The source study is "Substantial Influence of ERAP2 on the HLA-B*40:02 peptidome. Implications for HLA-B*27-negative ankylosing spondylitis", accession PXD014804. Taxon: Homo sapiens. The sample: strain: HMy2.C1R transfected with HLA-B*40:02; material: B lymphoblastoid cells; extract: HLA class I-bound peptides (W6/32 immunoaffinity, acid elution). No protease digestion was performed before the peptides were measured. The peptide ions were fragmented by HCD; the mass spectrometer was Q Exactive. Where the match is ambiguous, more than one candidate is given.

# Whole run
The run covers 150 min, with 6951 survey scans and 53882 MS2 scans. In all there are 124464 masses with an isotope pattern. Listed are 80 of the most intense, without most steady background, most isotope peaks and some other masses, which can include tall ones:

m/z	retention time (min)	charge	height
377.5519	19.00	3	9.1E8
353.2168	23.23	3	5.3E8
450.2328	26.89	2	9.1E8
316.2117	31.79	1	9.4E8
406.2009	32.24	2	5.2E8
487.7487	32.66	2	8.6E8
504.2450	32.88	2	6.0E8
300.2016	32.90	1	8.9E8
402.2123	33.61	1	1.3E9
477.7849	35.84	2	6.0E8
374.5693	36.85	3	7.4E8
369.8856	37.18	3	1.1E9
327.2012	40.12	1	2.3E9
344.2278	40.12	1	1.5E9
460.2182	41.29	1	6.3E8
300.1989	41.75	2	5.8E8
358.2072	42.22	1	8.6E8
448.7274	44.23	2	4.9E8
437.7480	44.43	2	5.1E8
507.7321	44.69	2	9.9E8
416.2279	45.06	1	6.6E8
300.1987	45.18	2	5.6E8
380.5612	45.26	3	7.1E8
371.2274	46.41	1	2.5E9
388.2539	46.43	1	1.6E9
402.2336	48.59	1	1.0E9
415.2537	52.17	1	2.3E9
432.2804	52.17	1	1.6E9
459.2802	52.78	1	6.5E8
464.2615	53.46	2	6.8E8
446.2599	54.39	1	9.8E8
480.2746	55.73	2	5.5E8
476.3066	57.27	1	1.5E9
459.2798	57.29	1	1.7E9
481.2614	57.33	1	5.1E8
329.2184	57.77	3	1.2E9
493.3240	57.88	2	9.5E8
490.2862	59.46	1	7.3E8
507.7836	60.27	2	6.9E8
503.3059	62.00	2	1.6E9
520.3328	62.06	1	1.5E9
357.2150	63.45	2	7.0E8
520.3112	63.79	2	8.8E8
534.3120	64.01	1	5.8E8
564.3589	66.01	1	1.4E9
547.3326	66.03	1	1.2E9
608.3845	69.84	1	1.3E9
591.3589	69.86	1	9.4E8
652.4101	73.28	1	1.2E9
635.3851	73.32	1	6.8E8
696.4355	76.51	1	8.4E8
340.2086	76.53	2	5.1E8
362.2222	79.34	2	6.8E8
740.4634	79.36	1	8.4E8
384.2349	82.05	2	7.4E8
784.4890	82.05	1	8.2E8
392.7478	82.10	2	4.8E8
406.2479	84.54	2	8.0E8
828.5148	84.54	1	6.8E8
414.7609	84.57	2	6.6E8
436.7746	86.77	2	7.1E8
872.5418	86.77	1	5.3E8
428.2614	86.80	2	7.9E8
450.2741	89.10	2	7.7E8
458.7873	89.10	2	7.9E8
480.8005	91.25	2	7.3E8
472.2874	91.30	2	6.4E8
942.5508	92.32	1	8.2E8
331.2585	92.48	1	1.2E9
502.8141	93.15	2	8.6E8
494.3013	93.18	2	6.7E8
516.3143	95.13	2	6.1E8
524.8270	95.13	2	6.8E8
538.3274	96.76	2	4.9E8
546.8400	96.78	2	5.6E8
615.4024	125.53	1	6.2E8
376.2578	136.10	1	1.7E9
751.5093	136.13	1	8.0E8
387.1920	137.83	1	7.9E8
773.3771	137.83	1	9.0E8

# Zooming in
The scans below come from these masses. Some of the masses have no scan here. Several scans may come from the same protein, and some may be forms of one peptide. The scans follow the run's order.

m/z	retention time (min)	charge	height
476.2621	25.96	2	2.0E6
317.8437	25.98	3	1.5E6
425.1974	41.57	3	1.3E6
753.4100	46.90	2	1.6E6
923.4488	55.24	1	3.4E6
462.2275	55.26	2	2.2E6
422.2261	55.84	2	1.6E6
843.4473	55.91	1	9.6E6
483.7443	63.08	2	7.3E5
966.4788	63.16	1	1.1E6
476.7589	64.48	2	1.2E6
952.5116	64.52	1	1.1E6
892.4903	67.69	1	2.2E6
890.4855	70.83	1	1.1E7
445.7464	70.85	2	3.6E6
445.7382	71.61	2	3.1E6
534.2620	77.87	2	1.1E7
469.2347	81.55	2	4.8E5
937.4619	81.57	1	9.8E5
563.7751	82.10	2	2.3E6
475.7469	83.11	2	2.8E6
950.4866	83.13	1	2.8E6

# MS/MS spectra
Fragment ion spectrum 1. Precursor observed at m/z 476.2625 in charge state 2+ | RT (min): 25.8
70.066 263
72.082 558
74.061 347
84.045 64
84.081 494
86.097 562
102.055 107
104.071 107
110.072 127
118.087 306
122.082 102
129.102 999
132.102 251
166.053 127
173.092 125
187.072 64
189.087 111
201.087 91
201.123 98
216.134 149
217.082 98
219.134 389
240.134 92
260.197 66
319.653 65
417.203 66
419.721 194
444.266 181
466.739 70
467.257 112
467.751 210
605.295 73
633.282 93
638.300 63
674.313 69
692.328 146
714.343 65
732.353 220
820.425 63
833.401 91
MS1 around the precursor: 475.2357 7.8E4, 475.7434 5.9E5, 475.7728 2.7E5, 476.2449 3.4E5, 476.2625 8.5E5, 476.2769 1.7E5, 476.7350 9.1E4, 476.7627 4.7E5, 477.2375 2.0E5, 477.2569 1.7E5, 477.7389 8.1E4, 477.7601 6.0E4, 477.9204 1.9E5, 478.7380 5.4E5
Rank 1: KEM[+15.9949]VTSKL
Certainty: good, 90%
From: EH domain-containing protein 4 (EHD4, Q9H223)
Peak assignments:
70.066 263 n/a
72.082 558 imm. V
74.061 347 imm. T
84.045 64 imm. E-H2O
84.081 494 imm. K-NH3
86.097 562 imm. L/I
102.055 107 imm. E
104.071 107 n/a
110.072 127 n/a
118.087 306 n/a
122.082 102 n/a
129.102 999 n/a
132.102 251 y1
166.053 127 n/a
173.092 125 n/a
187.072 64 n/a
189.087 111 n/a
201.087 91 n/a
201.123 98 n/a
216.134 149 n/a
217.082 98 n/a
219.134 389 n/a
240.134 92 b2-H2O
260.197 66 y2
319.653 65 n/a
417.203 66 n/a
419.721 194 n/a
444.266 181 p-CH4SO²⁺
466.739 70 n/a
467.257 112 p-H2O²⁺
467.751 210 p-NH3²⁺
605.295 73 b5
633.282 93 n/a
638.300 63 n/a
674.313 69 b6-H2O
692.328 146 b6
714.343 65 n/a
732.353 220 n/a
820.425 63 b7
833.401 91 n/a

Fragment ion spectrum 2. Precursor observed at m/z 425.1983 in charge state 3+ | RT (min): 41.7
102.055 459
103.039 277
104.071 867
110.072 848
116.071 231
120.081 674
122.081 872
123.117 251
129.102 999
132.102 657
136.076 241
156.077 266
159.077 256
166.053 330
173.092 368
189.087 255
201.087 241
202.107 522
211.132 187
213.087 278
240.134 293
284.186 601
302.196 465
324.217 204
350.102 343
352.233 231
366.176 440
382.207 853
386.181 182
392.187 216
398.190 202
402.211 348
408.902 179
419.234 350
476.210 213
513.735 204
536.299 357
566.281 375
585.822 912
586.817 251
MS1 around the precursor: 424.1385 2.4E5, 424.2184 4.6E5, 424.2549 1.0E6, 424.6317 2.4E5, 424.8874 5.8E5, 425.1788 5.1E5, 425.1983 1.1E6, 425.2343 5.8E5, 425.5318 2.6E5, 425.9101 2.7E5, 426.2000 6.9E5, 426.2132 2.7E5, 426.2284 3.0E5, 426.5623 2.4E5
Rank 1: unknown

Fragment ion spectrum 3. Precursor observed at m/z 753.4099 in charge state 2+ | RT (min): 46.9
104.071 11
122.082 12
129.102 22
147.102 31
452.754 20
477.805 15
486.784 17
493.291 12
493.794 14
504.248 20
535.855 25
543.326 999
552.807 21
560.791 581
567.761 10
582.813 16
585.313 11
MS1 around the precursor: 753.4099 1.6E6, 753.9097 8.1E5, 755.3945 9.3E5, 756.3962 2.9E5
Rank 1: unidentified

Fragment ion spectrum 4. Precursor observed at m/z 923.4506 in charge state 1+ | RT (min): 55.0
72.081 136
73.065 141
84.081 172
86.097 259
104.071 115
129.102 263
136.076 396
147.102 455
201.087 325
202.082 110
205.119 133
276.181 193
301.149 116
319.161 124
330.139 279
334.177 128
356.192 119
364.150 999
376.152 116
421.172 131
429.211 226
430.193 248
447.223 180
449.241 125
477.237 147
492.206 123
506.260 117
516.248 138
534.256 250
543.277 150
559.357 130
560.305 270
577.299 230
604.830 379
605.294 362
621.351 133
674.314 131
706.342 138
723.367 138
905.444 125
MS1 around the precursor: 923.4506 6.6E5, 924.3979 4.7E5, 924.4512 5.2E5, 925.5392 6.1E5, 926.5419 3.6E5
Rank 1: AEYLGANSV
Certainty: firm, 99%
From: Amidophosphoribosyltransferase (PPAT, Q06203)
Peak assignments:
72.081 136 imm. V
73.065 141 n/a
84.081 172 n/a
86.097 259 imm. L/I
104.071 115 n/a
129.102 263 n/a
136.076 396 imm. Y
147.102 455 n/a
201.087 325 b2
202.082 110 int(NS)
205.119 133 y2
276.181 193 n/a
301.149 116 y3-H2O
319.161 124 y3
330.139 279 int(GANS)
334.177 128 int(YLG)
356.192 119 int(LGAN)
364.150 999 b3
376.152 116 n/a
421.172 131 n/a
429.211 226 y5-H2O
430.193 248 y5-NH3
447.223 180 y5
449.241 125 a4
477.237 147 b4
492.206 123 n/a
506.260 117 a5
516.248 138 b5-H2O
534.256 250 b5
543.277 150 y6-NH3
559.357 130 n/a
560.305 270 y6
577.299 230 a6
604.830 379 n/a
605.294 362 b6
621.351 133 n/a
674.314 131 n/a
706.342 138 y7-NH3
723.367 138 y7
905.444 125 p-H2O

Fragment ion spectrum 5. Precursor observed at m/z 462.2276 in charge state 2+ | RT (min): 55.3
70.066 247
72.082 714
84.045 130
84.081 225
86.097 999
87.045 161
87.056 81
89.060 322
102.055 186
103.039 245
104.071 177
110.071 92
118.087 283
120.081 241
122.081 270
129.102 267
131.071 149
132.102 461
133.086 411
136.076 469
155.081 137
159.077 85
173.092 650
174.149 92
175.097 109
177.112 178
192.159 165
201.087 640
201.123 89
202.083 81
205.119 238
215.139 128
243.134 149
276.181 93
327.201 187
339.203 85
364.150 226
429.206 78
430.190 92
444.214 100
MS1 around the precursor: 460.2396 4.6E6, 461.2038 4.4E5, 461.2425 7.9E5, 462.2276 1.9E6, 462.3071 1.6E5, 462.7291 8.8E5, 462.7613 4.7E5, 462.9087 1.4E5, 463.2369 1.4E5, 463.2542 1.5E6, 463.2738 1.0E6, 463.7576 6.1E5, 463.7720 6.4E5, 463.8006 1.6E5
Same neutral mass as scan 4, in a different charge state and at about the same time. Recurring here: that scan's b2, b3 and y2.
Rank 1: AEYLGANSV
Certainty: good, 90%
From: Amidophosphoribosyltransferase (PPAT, Q06203)
Peak assignments:
70.066 247 n/a
72.082 714 imm. V
84.045 130 imm. E-H2O
84.081 225 n/a
86.097 999 imm. L/I
87.045 161 n/a
87.056 81 imm. N
89.060 322 n/a
102.055 186 imm. E
103.039 245 n/a
104.071 177 n/a
110.071 92 n/a
118.087 283 y1
120.081 241 n/a
122.081 270 n/a
129.102 267 n/a
131.071 149 n/a
132.102 461 n/a
133.086 411 n/a
136.076 469 imm. Y
155.081 137 n/a
159.077 85 n/a
173.092 650 a2
174.149 92 n/a
175.097 109 n/a
177.112 178 n/a
192.159 165 n/a
201.087 640 b2
201.123 89 n/a
202.083 81 int(NS)
205.119 238 y2
215.139 128 n/a
243.134 149 n/a
276.181 93 n/a
327.201 187 n/a
339.203 85 n/a
364.150 226 b3
429.206 78 y5-H2O
430.190 92 y5-NH3
444.214 100 n/a

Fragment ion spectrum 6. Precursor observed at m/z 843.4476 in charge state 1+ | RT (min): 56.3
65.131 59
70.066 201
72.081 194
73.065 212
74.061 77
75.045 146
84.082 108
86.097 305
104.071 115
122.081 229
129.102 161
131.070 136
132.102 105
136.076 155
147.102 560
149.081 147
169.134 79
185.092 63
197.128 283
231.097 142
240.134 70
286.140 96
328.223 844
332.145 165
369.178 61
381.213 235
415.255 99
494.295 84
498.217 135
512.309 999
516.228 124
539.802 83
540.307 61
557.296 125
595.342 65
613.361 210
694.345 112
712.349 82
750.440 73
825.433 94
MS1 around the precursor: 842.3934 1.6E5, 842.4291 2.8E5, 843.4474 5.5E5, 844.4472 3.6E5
Rank 1: TETPSPVL
Certainty: firm, 99%
From: Cdc42 effector protein 3 (CDC42EP3, Q9UKI2)
Peak assignments:
65.131 59 n/a
70.066 201 imm. P
72.081 194 imm. V
73.065 212 n/a
74.061 77 a1
75.045 146 n/a
84.082 108 n/a
86.097 305 imm. L/I
104.071 115 n/a
122.081 229 n/a
129.102 161 n/a
131.070 136 n/a
132.102 105 y1
136.076 155 n/a
147.102 560 n/a
149.081 147 n/a
169.134 79 int(PV-CO)
185.092 63 int(PS)
197.128 283 int(PV)
231.097 142 b2
240.134 70 n/a
286.140 96 int(TPS)
328.223 844 y3
332.145 165 b3
369.178 61 n/a
381.213 235 int(PSPV)
415.255 99 y4
494.295 84 y5-H2O
498.217 135 b5-H2O
512.309 999 y5
516.228 124 b5
539.802 83 n/a
540.307 61 n/a
557.296 125 n/a
595.342 65 y6-H2O
613.361 210 y6
694.345 112 b7-H2O
712.349 82 b7
750.440 73 n/a
825.433 94 p-H2O

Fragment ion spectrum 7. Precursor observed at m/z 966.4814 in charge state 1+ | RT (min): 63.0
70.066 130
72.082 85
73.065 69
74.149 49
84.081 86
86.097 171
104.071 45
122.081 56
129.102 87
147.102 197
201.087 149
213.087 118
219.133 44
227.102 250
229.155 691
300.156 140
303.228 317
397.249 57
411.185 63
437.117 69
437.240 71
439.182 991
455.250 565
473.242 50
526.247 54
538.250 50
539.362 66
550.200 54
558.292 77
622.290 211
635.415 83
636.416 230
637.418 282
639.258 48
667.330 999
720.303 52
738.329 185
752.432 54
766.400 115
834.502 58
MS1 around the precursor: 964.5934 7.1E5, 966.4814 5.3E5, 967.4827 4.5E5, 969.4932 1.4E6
Rank 1: AEVPDPEPL
Certainty: firm, 99%
From: Transcription factor EB (TFEB, P19484)
Peak assignments:
70.066 130 imm. P
72.082 85 imm. V
73.065 69 n/a
74.149 49 n/a
84.081 86 n/a
86.097 171 imm. L/I
104.071 45 n/a
122.081 56 n/a
129.102 87 n/a
147.102 197 n/a
201.087 149 b2
213.087 118 int(PD)
219.133 44 n/a
227.102 250 int(PE)
229.155 691 y2
300.156 140 b3
303.228 317 n/a
397.249 57 n/a
411.185 63 n/a
437.117 69 n/a
437.240 71 y4-H2O
439.182 991 int(PDPE)
455.250 565 y4
473.242 50 n/a
526.247 54 n/a
538.250 50 n/a
539.362 66 n/a
550.200 54 n/a
558.292 77 n/a
622.290 211 n/a
635.415 83 n/a
636.416 230 n/a
637.418 282 n/a
639.258 48 n/a
667.330 999 y6
720.303 52 n/a
738.329 185 b7
752.432 54 n/a
766.400 115 y7
834.502 58 n/a

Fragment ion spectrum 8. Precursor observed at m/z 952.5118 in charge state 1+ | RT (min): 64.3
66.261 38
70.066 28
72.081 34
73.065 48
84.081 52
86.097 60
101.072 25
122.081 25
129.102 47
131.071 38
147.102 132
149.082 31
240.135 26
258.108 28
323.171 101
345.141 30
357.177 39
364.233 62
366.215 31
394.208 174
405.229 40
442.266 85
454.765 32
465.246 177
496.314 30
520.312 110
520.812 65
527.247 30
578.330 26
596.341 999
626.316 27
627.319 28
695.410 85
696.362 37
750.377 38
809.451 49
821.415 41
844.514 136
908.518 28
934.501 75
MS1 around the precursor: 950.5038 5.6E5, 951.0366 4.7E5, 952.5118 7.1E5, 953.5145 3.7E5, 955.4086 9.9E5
Rank 1: QEVPGPAAAL
Certainty: good, 95%
From: Proline-rich nuclear receptor coactivator 1 (PNRC1, Q12796)
Peak assignments:
66.261 38 n/a
70.066 28 imm. P
72.081 34 imm. V
73.065 48 n/a
84.081 52 n/a
86.097 60 imm. L/I
101.072 25 a1
122.081 25 n/a
129.102 47 n/a
131.071 38 n/a
147.102 132 n/a
149.082 31 n/a
240.135 26 int(PAA)
258.108 28 b2
323.171 101 int(PGPA)
345.141 30 n/a
357.177 39 b3
364.233 62 n/a
366.215 31 n/a
394.208 174 int(PGPAA)
405.229 40 n/a
442.266 85 y5
454.765 32 n/a
465.246 177 int(PGPAAA)
496.314 30 n/a
520.312 110 n/a
520.812 65 n/a
527.247 30 n/a
578.330 26 n/a
596.341 999 y7
626.316 27 n/a
627.319 28 n/a
695.410 85 y8
696.362 37 n/a
750.377 38 b8
809.451 49 n/a
821.415 41 b9
844.514 136 n/a
908.518 28 n/a
934.501 75 p-H2O

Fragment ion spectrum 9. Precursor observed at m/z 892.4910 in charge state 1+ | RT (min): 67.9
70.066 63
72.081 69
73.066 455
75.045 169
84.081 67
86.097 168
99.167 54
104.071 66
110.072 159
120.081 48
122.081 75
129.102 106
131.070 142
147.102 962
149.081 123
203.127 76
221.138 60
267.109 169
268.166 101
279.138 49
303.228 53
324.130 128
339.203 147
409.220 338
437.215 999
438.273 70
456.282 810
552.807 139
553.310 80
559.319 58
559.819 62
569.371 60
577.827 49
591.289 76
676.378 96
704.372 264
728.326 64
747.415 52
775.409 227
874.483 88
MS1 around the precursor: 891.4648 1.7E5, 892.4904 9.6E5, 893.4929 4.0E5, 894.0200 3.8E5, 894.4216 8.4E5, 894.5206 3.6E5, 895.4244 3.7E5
Rank 1: HEGLPGLAV
Certainty: firm, 99%
From: Fatty acid synthase (FASN, P49327)
Peak assignments:
70.066 63 imm. P
72.081 69 imm. V
73.066 455 n/a
75.045 169 n/a
84.081 67 n/a
86.097 168 imm. L/I
99.167 54 n/a
104.071 66 n/a
110.072 159 imm. H
120.081 48 n/a
122.081 75 n/a
129.102 106 n/a
131.070 142 n/a
147.102 962 n/a
149.081 123 n/a
203.127 76 n/a
221.138 60 n/a
267.109 169 b2
268.166 101 int(GLP)
279.138 49 n/a
303.228 53 n/a
324.130 128 b3
339.203 147 int(PGLA)
409.220 338 a4
437.215 999 b4
438.273 70 n/a
456.282 810 y5
552.807 139 n/a
553.310 80 n/a
559.319 58 n/a
559.819 62 n/a
569.371 60 y6
577.827 49 n/a
591.289 76 b6
676.378 96 a7
704.372 264 b7
728.326 64 n/a
747.415 52 a8
775.409 227 b8
874.483 88 p-H2O

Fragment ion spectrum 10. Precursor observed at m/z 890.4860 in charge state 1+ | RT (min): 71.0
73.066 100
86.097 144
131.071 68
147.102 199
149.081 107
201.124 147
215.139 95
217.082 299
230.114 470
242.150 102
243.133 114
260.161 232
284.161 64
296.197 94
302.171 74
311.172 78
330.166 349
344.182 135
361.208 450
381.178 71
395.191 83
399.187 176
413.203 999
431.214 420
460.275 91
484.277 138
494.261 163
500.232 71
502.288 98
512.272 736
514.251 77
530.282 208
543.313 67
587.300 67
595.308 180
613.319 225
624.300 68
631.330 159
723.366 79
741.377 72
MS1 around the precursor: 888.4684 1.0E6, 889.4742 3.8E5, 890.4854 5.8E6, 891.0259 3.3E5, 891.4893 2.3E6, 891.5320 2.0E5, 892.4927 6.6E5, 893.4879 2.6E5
Rank 1: SELTVTQL
Certainty: firm, 99%
From: Kanadaptin (SLC4A1AP, Q9BWU0)
Peak assignments:
73.066 100 n/a
86.097 144 imm. L/I
131.071 68 n/a
147.102 199 n/a
149.081 107 n/a
201.124 147 int(TV)
215.139 95 int(LT)
217.082 299 b2
230.114 470 int(TQ)
242.150 102 y2-H2O
243.133 114 int(EL)
260.161 232 y2
284.161 64 n/a
296.197 94 n/a
302.171 74 a3
311.172 78 n/a
330.166 349 b3
344.182 135 int(ELT)
361.208 450 y3
381.178 71 n/a
395.191 83 n/a
399.187 176 n/a
413.203 999 b4-H2O
431.214 420 b4
460.275 91 y4
484.277 138 n/a
494.261 163 n/a
500.232 71 n/a
502.288 98 a5
512.272 736 b5-H2O
514.251 77 n/a
530.282 208 b5
543.313 67 y5-H2O
587.300 67 n/a
595.308 180 n/a
613.319 225 b6-H2O
624.300 68 n/a
631.330 159 b6
723.366 79 n/a
741.377 72 b7-H2O

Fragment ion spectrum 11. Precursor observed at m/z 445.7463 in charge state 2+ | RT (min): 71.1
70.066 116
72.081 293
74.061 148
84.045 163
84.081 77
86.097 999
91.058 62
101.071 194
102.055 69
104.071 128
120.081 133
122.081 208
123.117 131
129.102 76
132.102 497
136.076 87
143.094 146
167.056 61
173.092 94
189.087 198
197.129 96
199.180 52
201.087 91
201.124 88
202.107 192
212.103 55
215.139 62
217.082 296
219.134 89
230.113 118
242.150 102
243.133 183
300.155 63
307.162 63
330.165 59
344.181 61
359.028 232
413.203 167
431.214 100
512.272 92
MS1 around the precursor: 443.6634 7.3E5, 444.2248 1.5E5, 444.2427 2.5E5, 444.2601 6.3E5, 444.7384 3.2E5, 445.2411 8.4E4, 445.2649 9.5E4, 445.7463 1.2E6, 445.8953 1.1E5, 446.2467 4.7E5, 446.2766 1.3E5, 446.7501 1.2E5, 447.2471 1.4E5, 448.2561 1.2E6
Same neutral mass as scan 10, in a different charge state and at about the same time. Shared peaks include scan 10's b2, b3 and b4.
Rank 1: SELTVTQL
Certainty: good, 95%
From: Kanadaptin (SLC4A1AP, Q9BWU0)
Peak assignments:
70.066 116 n/a
72.081 293 imm. V
74.061 148 imm. T
84.045 163 imm. E-H2O
84.081 77 n/a
86.097 999 imm. L/I
91.058 62 n/a
101.071 194 imm. Q
102.055 69 imm. E
104.071 128 n/a
120.081 133 n/a
122.081 208 n/a
123.117 131 n/a
129.102 76 n/a
132.102 497 y1
136.076 87 n/a
143.094 146 n/a
167.056 61 n/a
173.092 94 n/a
189.087 198 a2
197.129 96 int(LT-H2O)
199.180 52 n/a
201.087 91 n/a
201.124 88 int(TV)
202.107 192 n/a
212.103 55 int(TQ-H2O)
215.139 62 int(LT)
217.082 296 b2
219.134 89 n/a
230.113 118 int(TQ)
242.150 102 y2-H2O
243.133 183 y2-NH3
300.155 63 n/a
307.162 63 n/a
330.165 59 b3
344.181 61 y3-NH3
359.028 232 n/a
413.203 167 b4-H2O
431.214 100 b4
512.272 92 b5-H2O

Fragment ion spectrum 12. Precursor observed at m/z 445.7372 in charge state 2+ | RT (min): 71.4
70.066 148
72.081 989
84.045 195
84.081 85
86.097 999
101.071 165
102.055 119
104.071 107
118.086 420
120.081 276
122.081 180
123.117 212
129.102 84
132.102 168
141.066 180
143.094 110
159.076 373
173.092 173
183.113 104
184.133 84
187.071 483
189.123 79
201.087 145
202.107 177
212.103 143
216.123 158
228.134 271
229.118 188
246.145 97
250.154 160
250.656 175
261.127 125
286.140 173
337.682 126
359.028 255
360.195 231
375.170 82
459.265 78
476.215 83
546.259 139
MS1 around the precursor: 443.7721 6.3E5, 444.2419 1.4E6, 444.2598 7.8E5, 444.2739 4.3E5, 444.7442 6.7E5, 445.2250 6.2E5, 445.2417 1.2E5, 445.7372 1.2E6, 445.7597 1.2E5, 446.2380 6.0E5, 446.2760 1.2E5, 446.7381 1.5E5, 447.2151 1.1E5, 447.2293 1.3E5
Rank 1: GEVLM[+15.9949]VQV
Certainty: firm, 99%
From: TAR DNA-binding protein 43 (TARDBP, Q13148)
Peak assignments:
70.066 148 n/a
72.081 989 imm. V
84.045 195 imm. E-H2O
84.081 85 n/a
86.097 999 imm. L/I
101.071 165 imm. Q
102.055 119 imm. E
104.071 107 n/a
118.086 420 y1
120.081 276 n/a
122.081 180 n/a
123.117 212 n/a
129.102 84 n/a
132.102 168 n/a
141.066 180 n/a
143.094 110 n/a
159.076 373 a2
173.092 173 n/a
183.113 104 n/a
184.133 84 n/a
187.071 483 b2
189.123 79 n/a
201.087 145 n/a
202.107 177 n/a
212.103 143 n/a
216.123 158 n/a
228.134 271 y2-H2O
229.118 188 y2-NH3
246.145 97 y2
250.154 160 n/a
250.656 175 n/a
261.127 125 int(LM[+15.9949])
286.140 173 b3
337.682 126 n/a
359.028 255 n/a
360.195 231 int(VLM[+15.9949])
375.170 82 int(M[+15.9949]VQ)
459.265 78 int(VLM[+15.9949]V)
476.215 83 n/a
546.259 139 b5

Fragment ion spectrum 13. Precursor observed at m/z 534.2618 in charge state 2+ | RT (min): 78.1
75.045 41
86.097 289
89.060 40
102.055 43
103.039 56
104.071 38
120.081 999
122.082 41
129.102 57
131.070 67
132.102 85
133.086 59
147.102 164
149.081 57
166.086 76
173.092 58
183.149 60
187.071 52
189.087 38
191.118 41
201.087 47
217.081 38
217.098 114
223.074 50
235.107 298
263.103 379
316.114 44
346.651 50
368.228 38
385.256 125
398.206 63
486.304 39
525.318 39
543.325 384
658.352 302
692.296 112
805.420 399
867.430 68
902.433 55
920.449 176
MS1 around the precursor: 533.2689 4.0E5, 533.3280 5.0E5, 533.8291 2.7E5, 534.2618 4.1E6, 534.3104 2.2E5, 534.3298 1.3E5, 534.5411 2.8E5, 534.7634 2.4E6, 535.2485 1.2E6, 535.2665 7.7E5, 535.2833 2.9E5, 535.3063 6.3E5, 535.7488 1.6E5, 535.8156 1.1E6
Rank 1: FDFDGTPRL
Certainty: firm, 99%
From: Proteasome subunit alpha type-7 (PSMA7, O14818)
Peak assignments:
75.045 41 n/a
86.097 289 imm. L/I
89.060 40 n/a
102.055 43 n/a
103.039 56 n/a
104.071 38 n/a
120.081 999 imm. F
122.082 41 n/a
129.102 57 n/a
131.070 67 n/a
132.102 85 y1
133.086 59 n/a
147.102 164 n/a
149.081 57 n/a
166.086 76 n/a
173.092 58 n/a
183.149 60 n/a
187.071 52 n/a
189.087 38 n/a
191.118 41 n/a
201.087 47 n/a
217.081 38 n/a
217.098 114 n/a
223.074 50 n/a
235.107 298 a2
263.103 379 b2
316.114 44 n/a
346.651 50 n/a
368.228 38 y3-NH3
385.256 125 y3
398.206 63 n/a
486.304 39 y4
525.318 39 y5-H2O
543.325 384 y5
658.352 302 y6
692.296 112 n/a
805.420 399 y7
867.430 68 n/a
902.433 55 y8-H2O
920.449 176 y8

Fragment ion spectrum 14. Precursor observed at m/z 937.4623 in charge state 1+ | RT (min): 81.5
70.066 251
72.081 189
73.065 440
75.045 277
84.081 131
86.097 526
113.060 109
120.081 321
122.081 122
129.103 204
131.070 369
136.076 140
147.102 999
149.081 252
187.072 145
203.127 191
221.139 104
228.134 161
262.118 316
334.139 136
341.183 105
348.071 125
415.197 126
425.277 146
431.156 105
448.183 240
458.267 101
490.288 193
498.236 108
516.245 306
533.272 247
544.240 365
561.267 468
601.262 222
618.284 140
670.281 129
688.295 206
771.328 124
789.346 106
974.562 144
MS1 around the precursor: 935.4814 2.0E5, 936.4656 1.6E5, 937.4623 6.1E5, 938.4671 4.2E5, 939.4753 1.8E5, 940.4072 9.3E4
Rank 1: GEFNLGSTI
Certainty: firm, 98%
From: Phosphatidylserine decarboxylase proenzyme, mitochondrial (PISD, Q9UG56)
Peak assignments:
70.066 251 n/a
72.081 189 n/a
73.065 440 n/a
75.045 277 n/a
84.081 131 n/a
86.097 526 imm. L/I
113.060 109 n/a
120.081 321 imm. F
122.081 122 n/a
129.103 204 n/a
131.070 369 n/a
136.076 140 n/a
147.102 999 n/a
149.081 252 n/a
187.072 145 b2
203.127 191 n/a
221.139 104 n/a
228.134 161 n/a
262.118 316 n/a
334.139 136 b3
341.183 105 n/a
348.071 125 n/a
415.197 126 n/a
425.277 146 n/a
431.156 105 b4-NH3
448.183 240 b4
458.267 101 n/a
490.288 193 y5
498.236 108 n/a
516.245 306 n/a
533.272 247 a5
544.240 365 b5-NH3
561.267 468 b5
601.262 222 b6-NH3
618.284 140 b6
670.281 129 n/a
688.295 206 b7-NH3
771.328 124 n/a
789.346 106 b8-NH3
974.562 144 n/a

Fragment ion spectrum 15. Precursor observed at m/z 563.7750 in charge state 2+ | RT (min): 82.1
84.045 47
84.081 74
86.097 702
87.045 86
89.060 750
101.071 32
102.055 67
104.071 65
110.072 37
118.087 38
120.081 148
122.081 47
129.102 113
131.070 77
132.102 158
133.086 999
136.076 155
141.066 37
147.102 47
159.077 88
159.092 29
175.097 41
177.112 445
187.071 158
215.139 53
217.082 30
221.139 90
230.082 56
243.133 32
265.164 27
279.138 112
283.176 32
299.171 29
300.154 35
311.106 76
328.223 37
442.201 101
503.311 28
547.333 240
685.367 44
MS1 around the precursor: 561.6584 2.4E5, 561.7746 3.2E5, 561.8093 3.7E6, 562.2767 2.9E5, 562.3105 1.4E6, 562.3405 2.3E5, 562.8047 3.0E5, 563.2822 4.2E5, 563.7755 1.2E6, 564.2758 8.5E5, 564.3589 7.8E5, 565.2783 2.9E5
Rank 1: GEIGQSIYM[+15.9949]L
Certainty: firm, 99%
From: Zinc finger and BTB domain-containing protein 24 (ZBTB24, O43167)
Peak assignments:
84.045 47 imm. E-H2O
84.081 74 n/a
86.097 702 imm. L/I
87.045 86 n/a
89.060 750 n/a
101.071 32 imm. Q
102.055 67 imm. E
104.071 65 n/a
110.072 37 n/a
118.087 38 n/a
120.081 148 n/a
122.081 47 n/a
129.102 113 n/a
131.070 77 n/a
132.102 158 y1
133.086 999 n/a
136.076 155 imm. Y
141.066 37 n/a
147.102 47 n/a
159.077 88 a2
159.092 29 n/a
175.097 41 n/a
177.112 445 n/a
187.071 158 b2
215.139 53 y2-CH4SO
217.082 30 n/a
221.139 90 n/a
230.082 56 n/a
243.133 32 n/a
265.164 27 n/a
279.138 112 y2
283.176 32 n/a
299.171 29 int(IGQ)
300.154 35 b3
311.106 76 n/a
328.223 37 n/a
442.201 101 y3
503.311 28 n/a
547.333 240 n/a
685.367 44 n/a

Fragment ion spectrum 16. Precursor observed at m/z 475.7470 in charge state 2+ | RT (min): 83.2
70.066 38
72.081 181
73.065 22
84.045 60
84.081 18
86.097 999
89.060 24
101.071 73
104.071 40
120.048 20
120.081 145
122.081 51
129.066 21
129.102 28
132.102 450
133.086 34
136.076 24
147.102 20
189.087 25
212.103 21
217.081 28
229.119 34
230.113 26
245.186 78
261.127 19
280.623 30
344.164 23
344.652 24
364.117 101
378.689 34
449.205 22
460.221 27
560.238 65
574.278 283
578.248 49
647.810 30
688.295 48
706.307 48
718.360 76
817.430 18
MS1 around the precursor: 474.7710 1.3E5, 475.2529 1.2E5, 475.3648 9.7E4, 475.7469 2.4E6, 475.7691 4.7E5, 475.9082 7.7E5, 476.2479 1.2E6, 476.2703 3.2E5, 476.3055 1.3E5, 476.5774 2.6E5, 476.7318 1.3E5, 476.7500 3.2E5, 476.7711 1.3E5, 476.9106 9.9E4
Rank 1: SEM[+15.9949]ITQLL
Certainty: firm, 99%
From: Amidophosphoribosyltransferase (PPAT, Q06203)
Peak assignments:
70.066 38 n/a
72.081 181 n/a
73.065 22 n/a
84.045 60 imm. E-H2O
84.081 18 n/a
86.097 999 imm. L/I
89.060 24 n/a
101.071 73 imm. Q
104.071 40 n/a
120.048 20 n/a
120.081 145 n/a
122.081 51 n/a
129.066 21 n/a
129.102 28 n/a
132.102 450 y1
133.086 34 n/a
136.076 24 n/a
147.102 20 n/a
189.087 25 a2
212.103 21 int(TQ-H2O)
217.081 28 b2
229.119 34 n/a
230.113 26 int(TQ)
245.186 78 y2
261.127 19 int(M[+15.9949]I)
280.623 30 n/a
344.164 23 n/a
344.652 24 n/a
364.117 101 b3
378.689 34 n/a
449.205 22 n/a
460.221 27 n/a
560.238 65 b5-H2O
574.278 283 n/a
578.248 49 b5
647.810 30 n/a
688.295 48 b6-H2O
706.307 48 b6
718.360 76 n/a
817.430 18 n/a

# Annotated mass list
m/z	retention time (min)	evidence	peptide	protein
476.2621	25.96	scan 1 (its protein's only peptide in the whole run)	KEM[+15.9949]VTSKL	EHD4 (rests on one peptide)
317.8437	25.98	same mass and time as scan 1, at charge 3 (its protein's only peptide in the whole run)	KEM[+15.9949]VTSKL	EHD4 (rests on one peptide)
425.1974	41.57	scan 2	not assigned	-
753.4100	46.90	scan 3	not assigned	-
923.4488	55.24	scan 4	AEYLGANSV	PPAT
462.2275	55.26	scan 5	AEYLGANSV	PPAT
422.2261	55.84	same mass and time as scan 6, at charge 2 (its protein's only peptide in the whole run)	TETPSPVL	CDC42EP3 (rests on one peptide)
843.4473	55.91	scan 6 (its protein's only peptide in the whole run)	TETPSPVL	CDC42EP3 (rests on one peptide)
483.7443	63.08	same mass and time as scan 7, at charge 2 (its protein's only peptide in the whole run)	AEVPDPEPL	TFEB (rests on one peptide)
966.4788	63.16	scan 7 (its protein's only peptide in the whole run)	AEVPDPEPL	TFEB (rests on one peptide)
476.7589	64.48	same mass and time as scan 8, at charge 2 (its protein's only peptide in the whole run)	QEVPGPAAAL	PNRC1 (rests on one peptide)
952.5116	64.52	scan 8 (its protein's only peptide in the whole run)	QEVPGPAAAL	PNRC1 (rests on one peptide)
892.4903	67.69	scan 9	HEGLPGLAV	FASN
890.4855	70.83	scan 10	SELTVTQL	SLC4A1AP
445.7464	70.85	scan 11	SELTVTQL	SLC4A1AP
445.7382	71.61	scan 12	GEVLM[+15.9949]VQV	TARDBP
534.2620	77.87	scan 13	FDFDGTPRL	PSMA7
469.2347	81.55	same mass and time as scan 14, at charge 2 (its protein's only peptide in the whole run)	GEFNLGSTI	PISD (rests on one peptide)
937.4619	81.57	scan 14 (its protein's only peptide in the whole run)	GEFNLGSTI	PISD (rests on one peptide)
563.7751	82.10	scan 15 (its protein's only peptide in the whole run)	GEIGQSIYM[+15.9949]L	ZBTB24 (rests on one peptide)
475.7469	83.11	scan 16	SEM[+15.9949]ITQLL	PPAT
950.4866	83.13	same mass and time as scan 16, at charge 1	SEM[+15.9949]ITQLL	PPAT

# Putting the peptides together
- Scans 4, 5 and 16: 2 peptides of Amidophosphoribosyltransferase (PPAT, Q06203). These scans cover residues 148-155 and 449-457 of its 517 residues.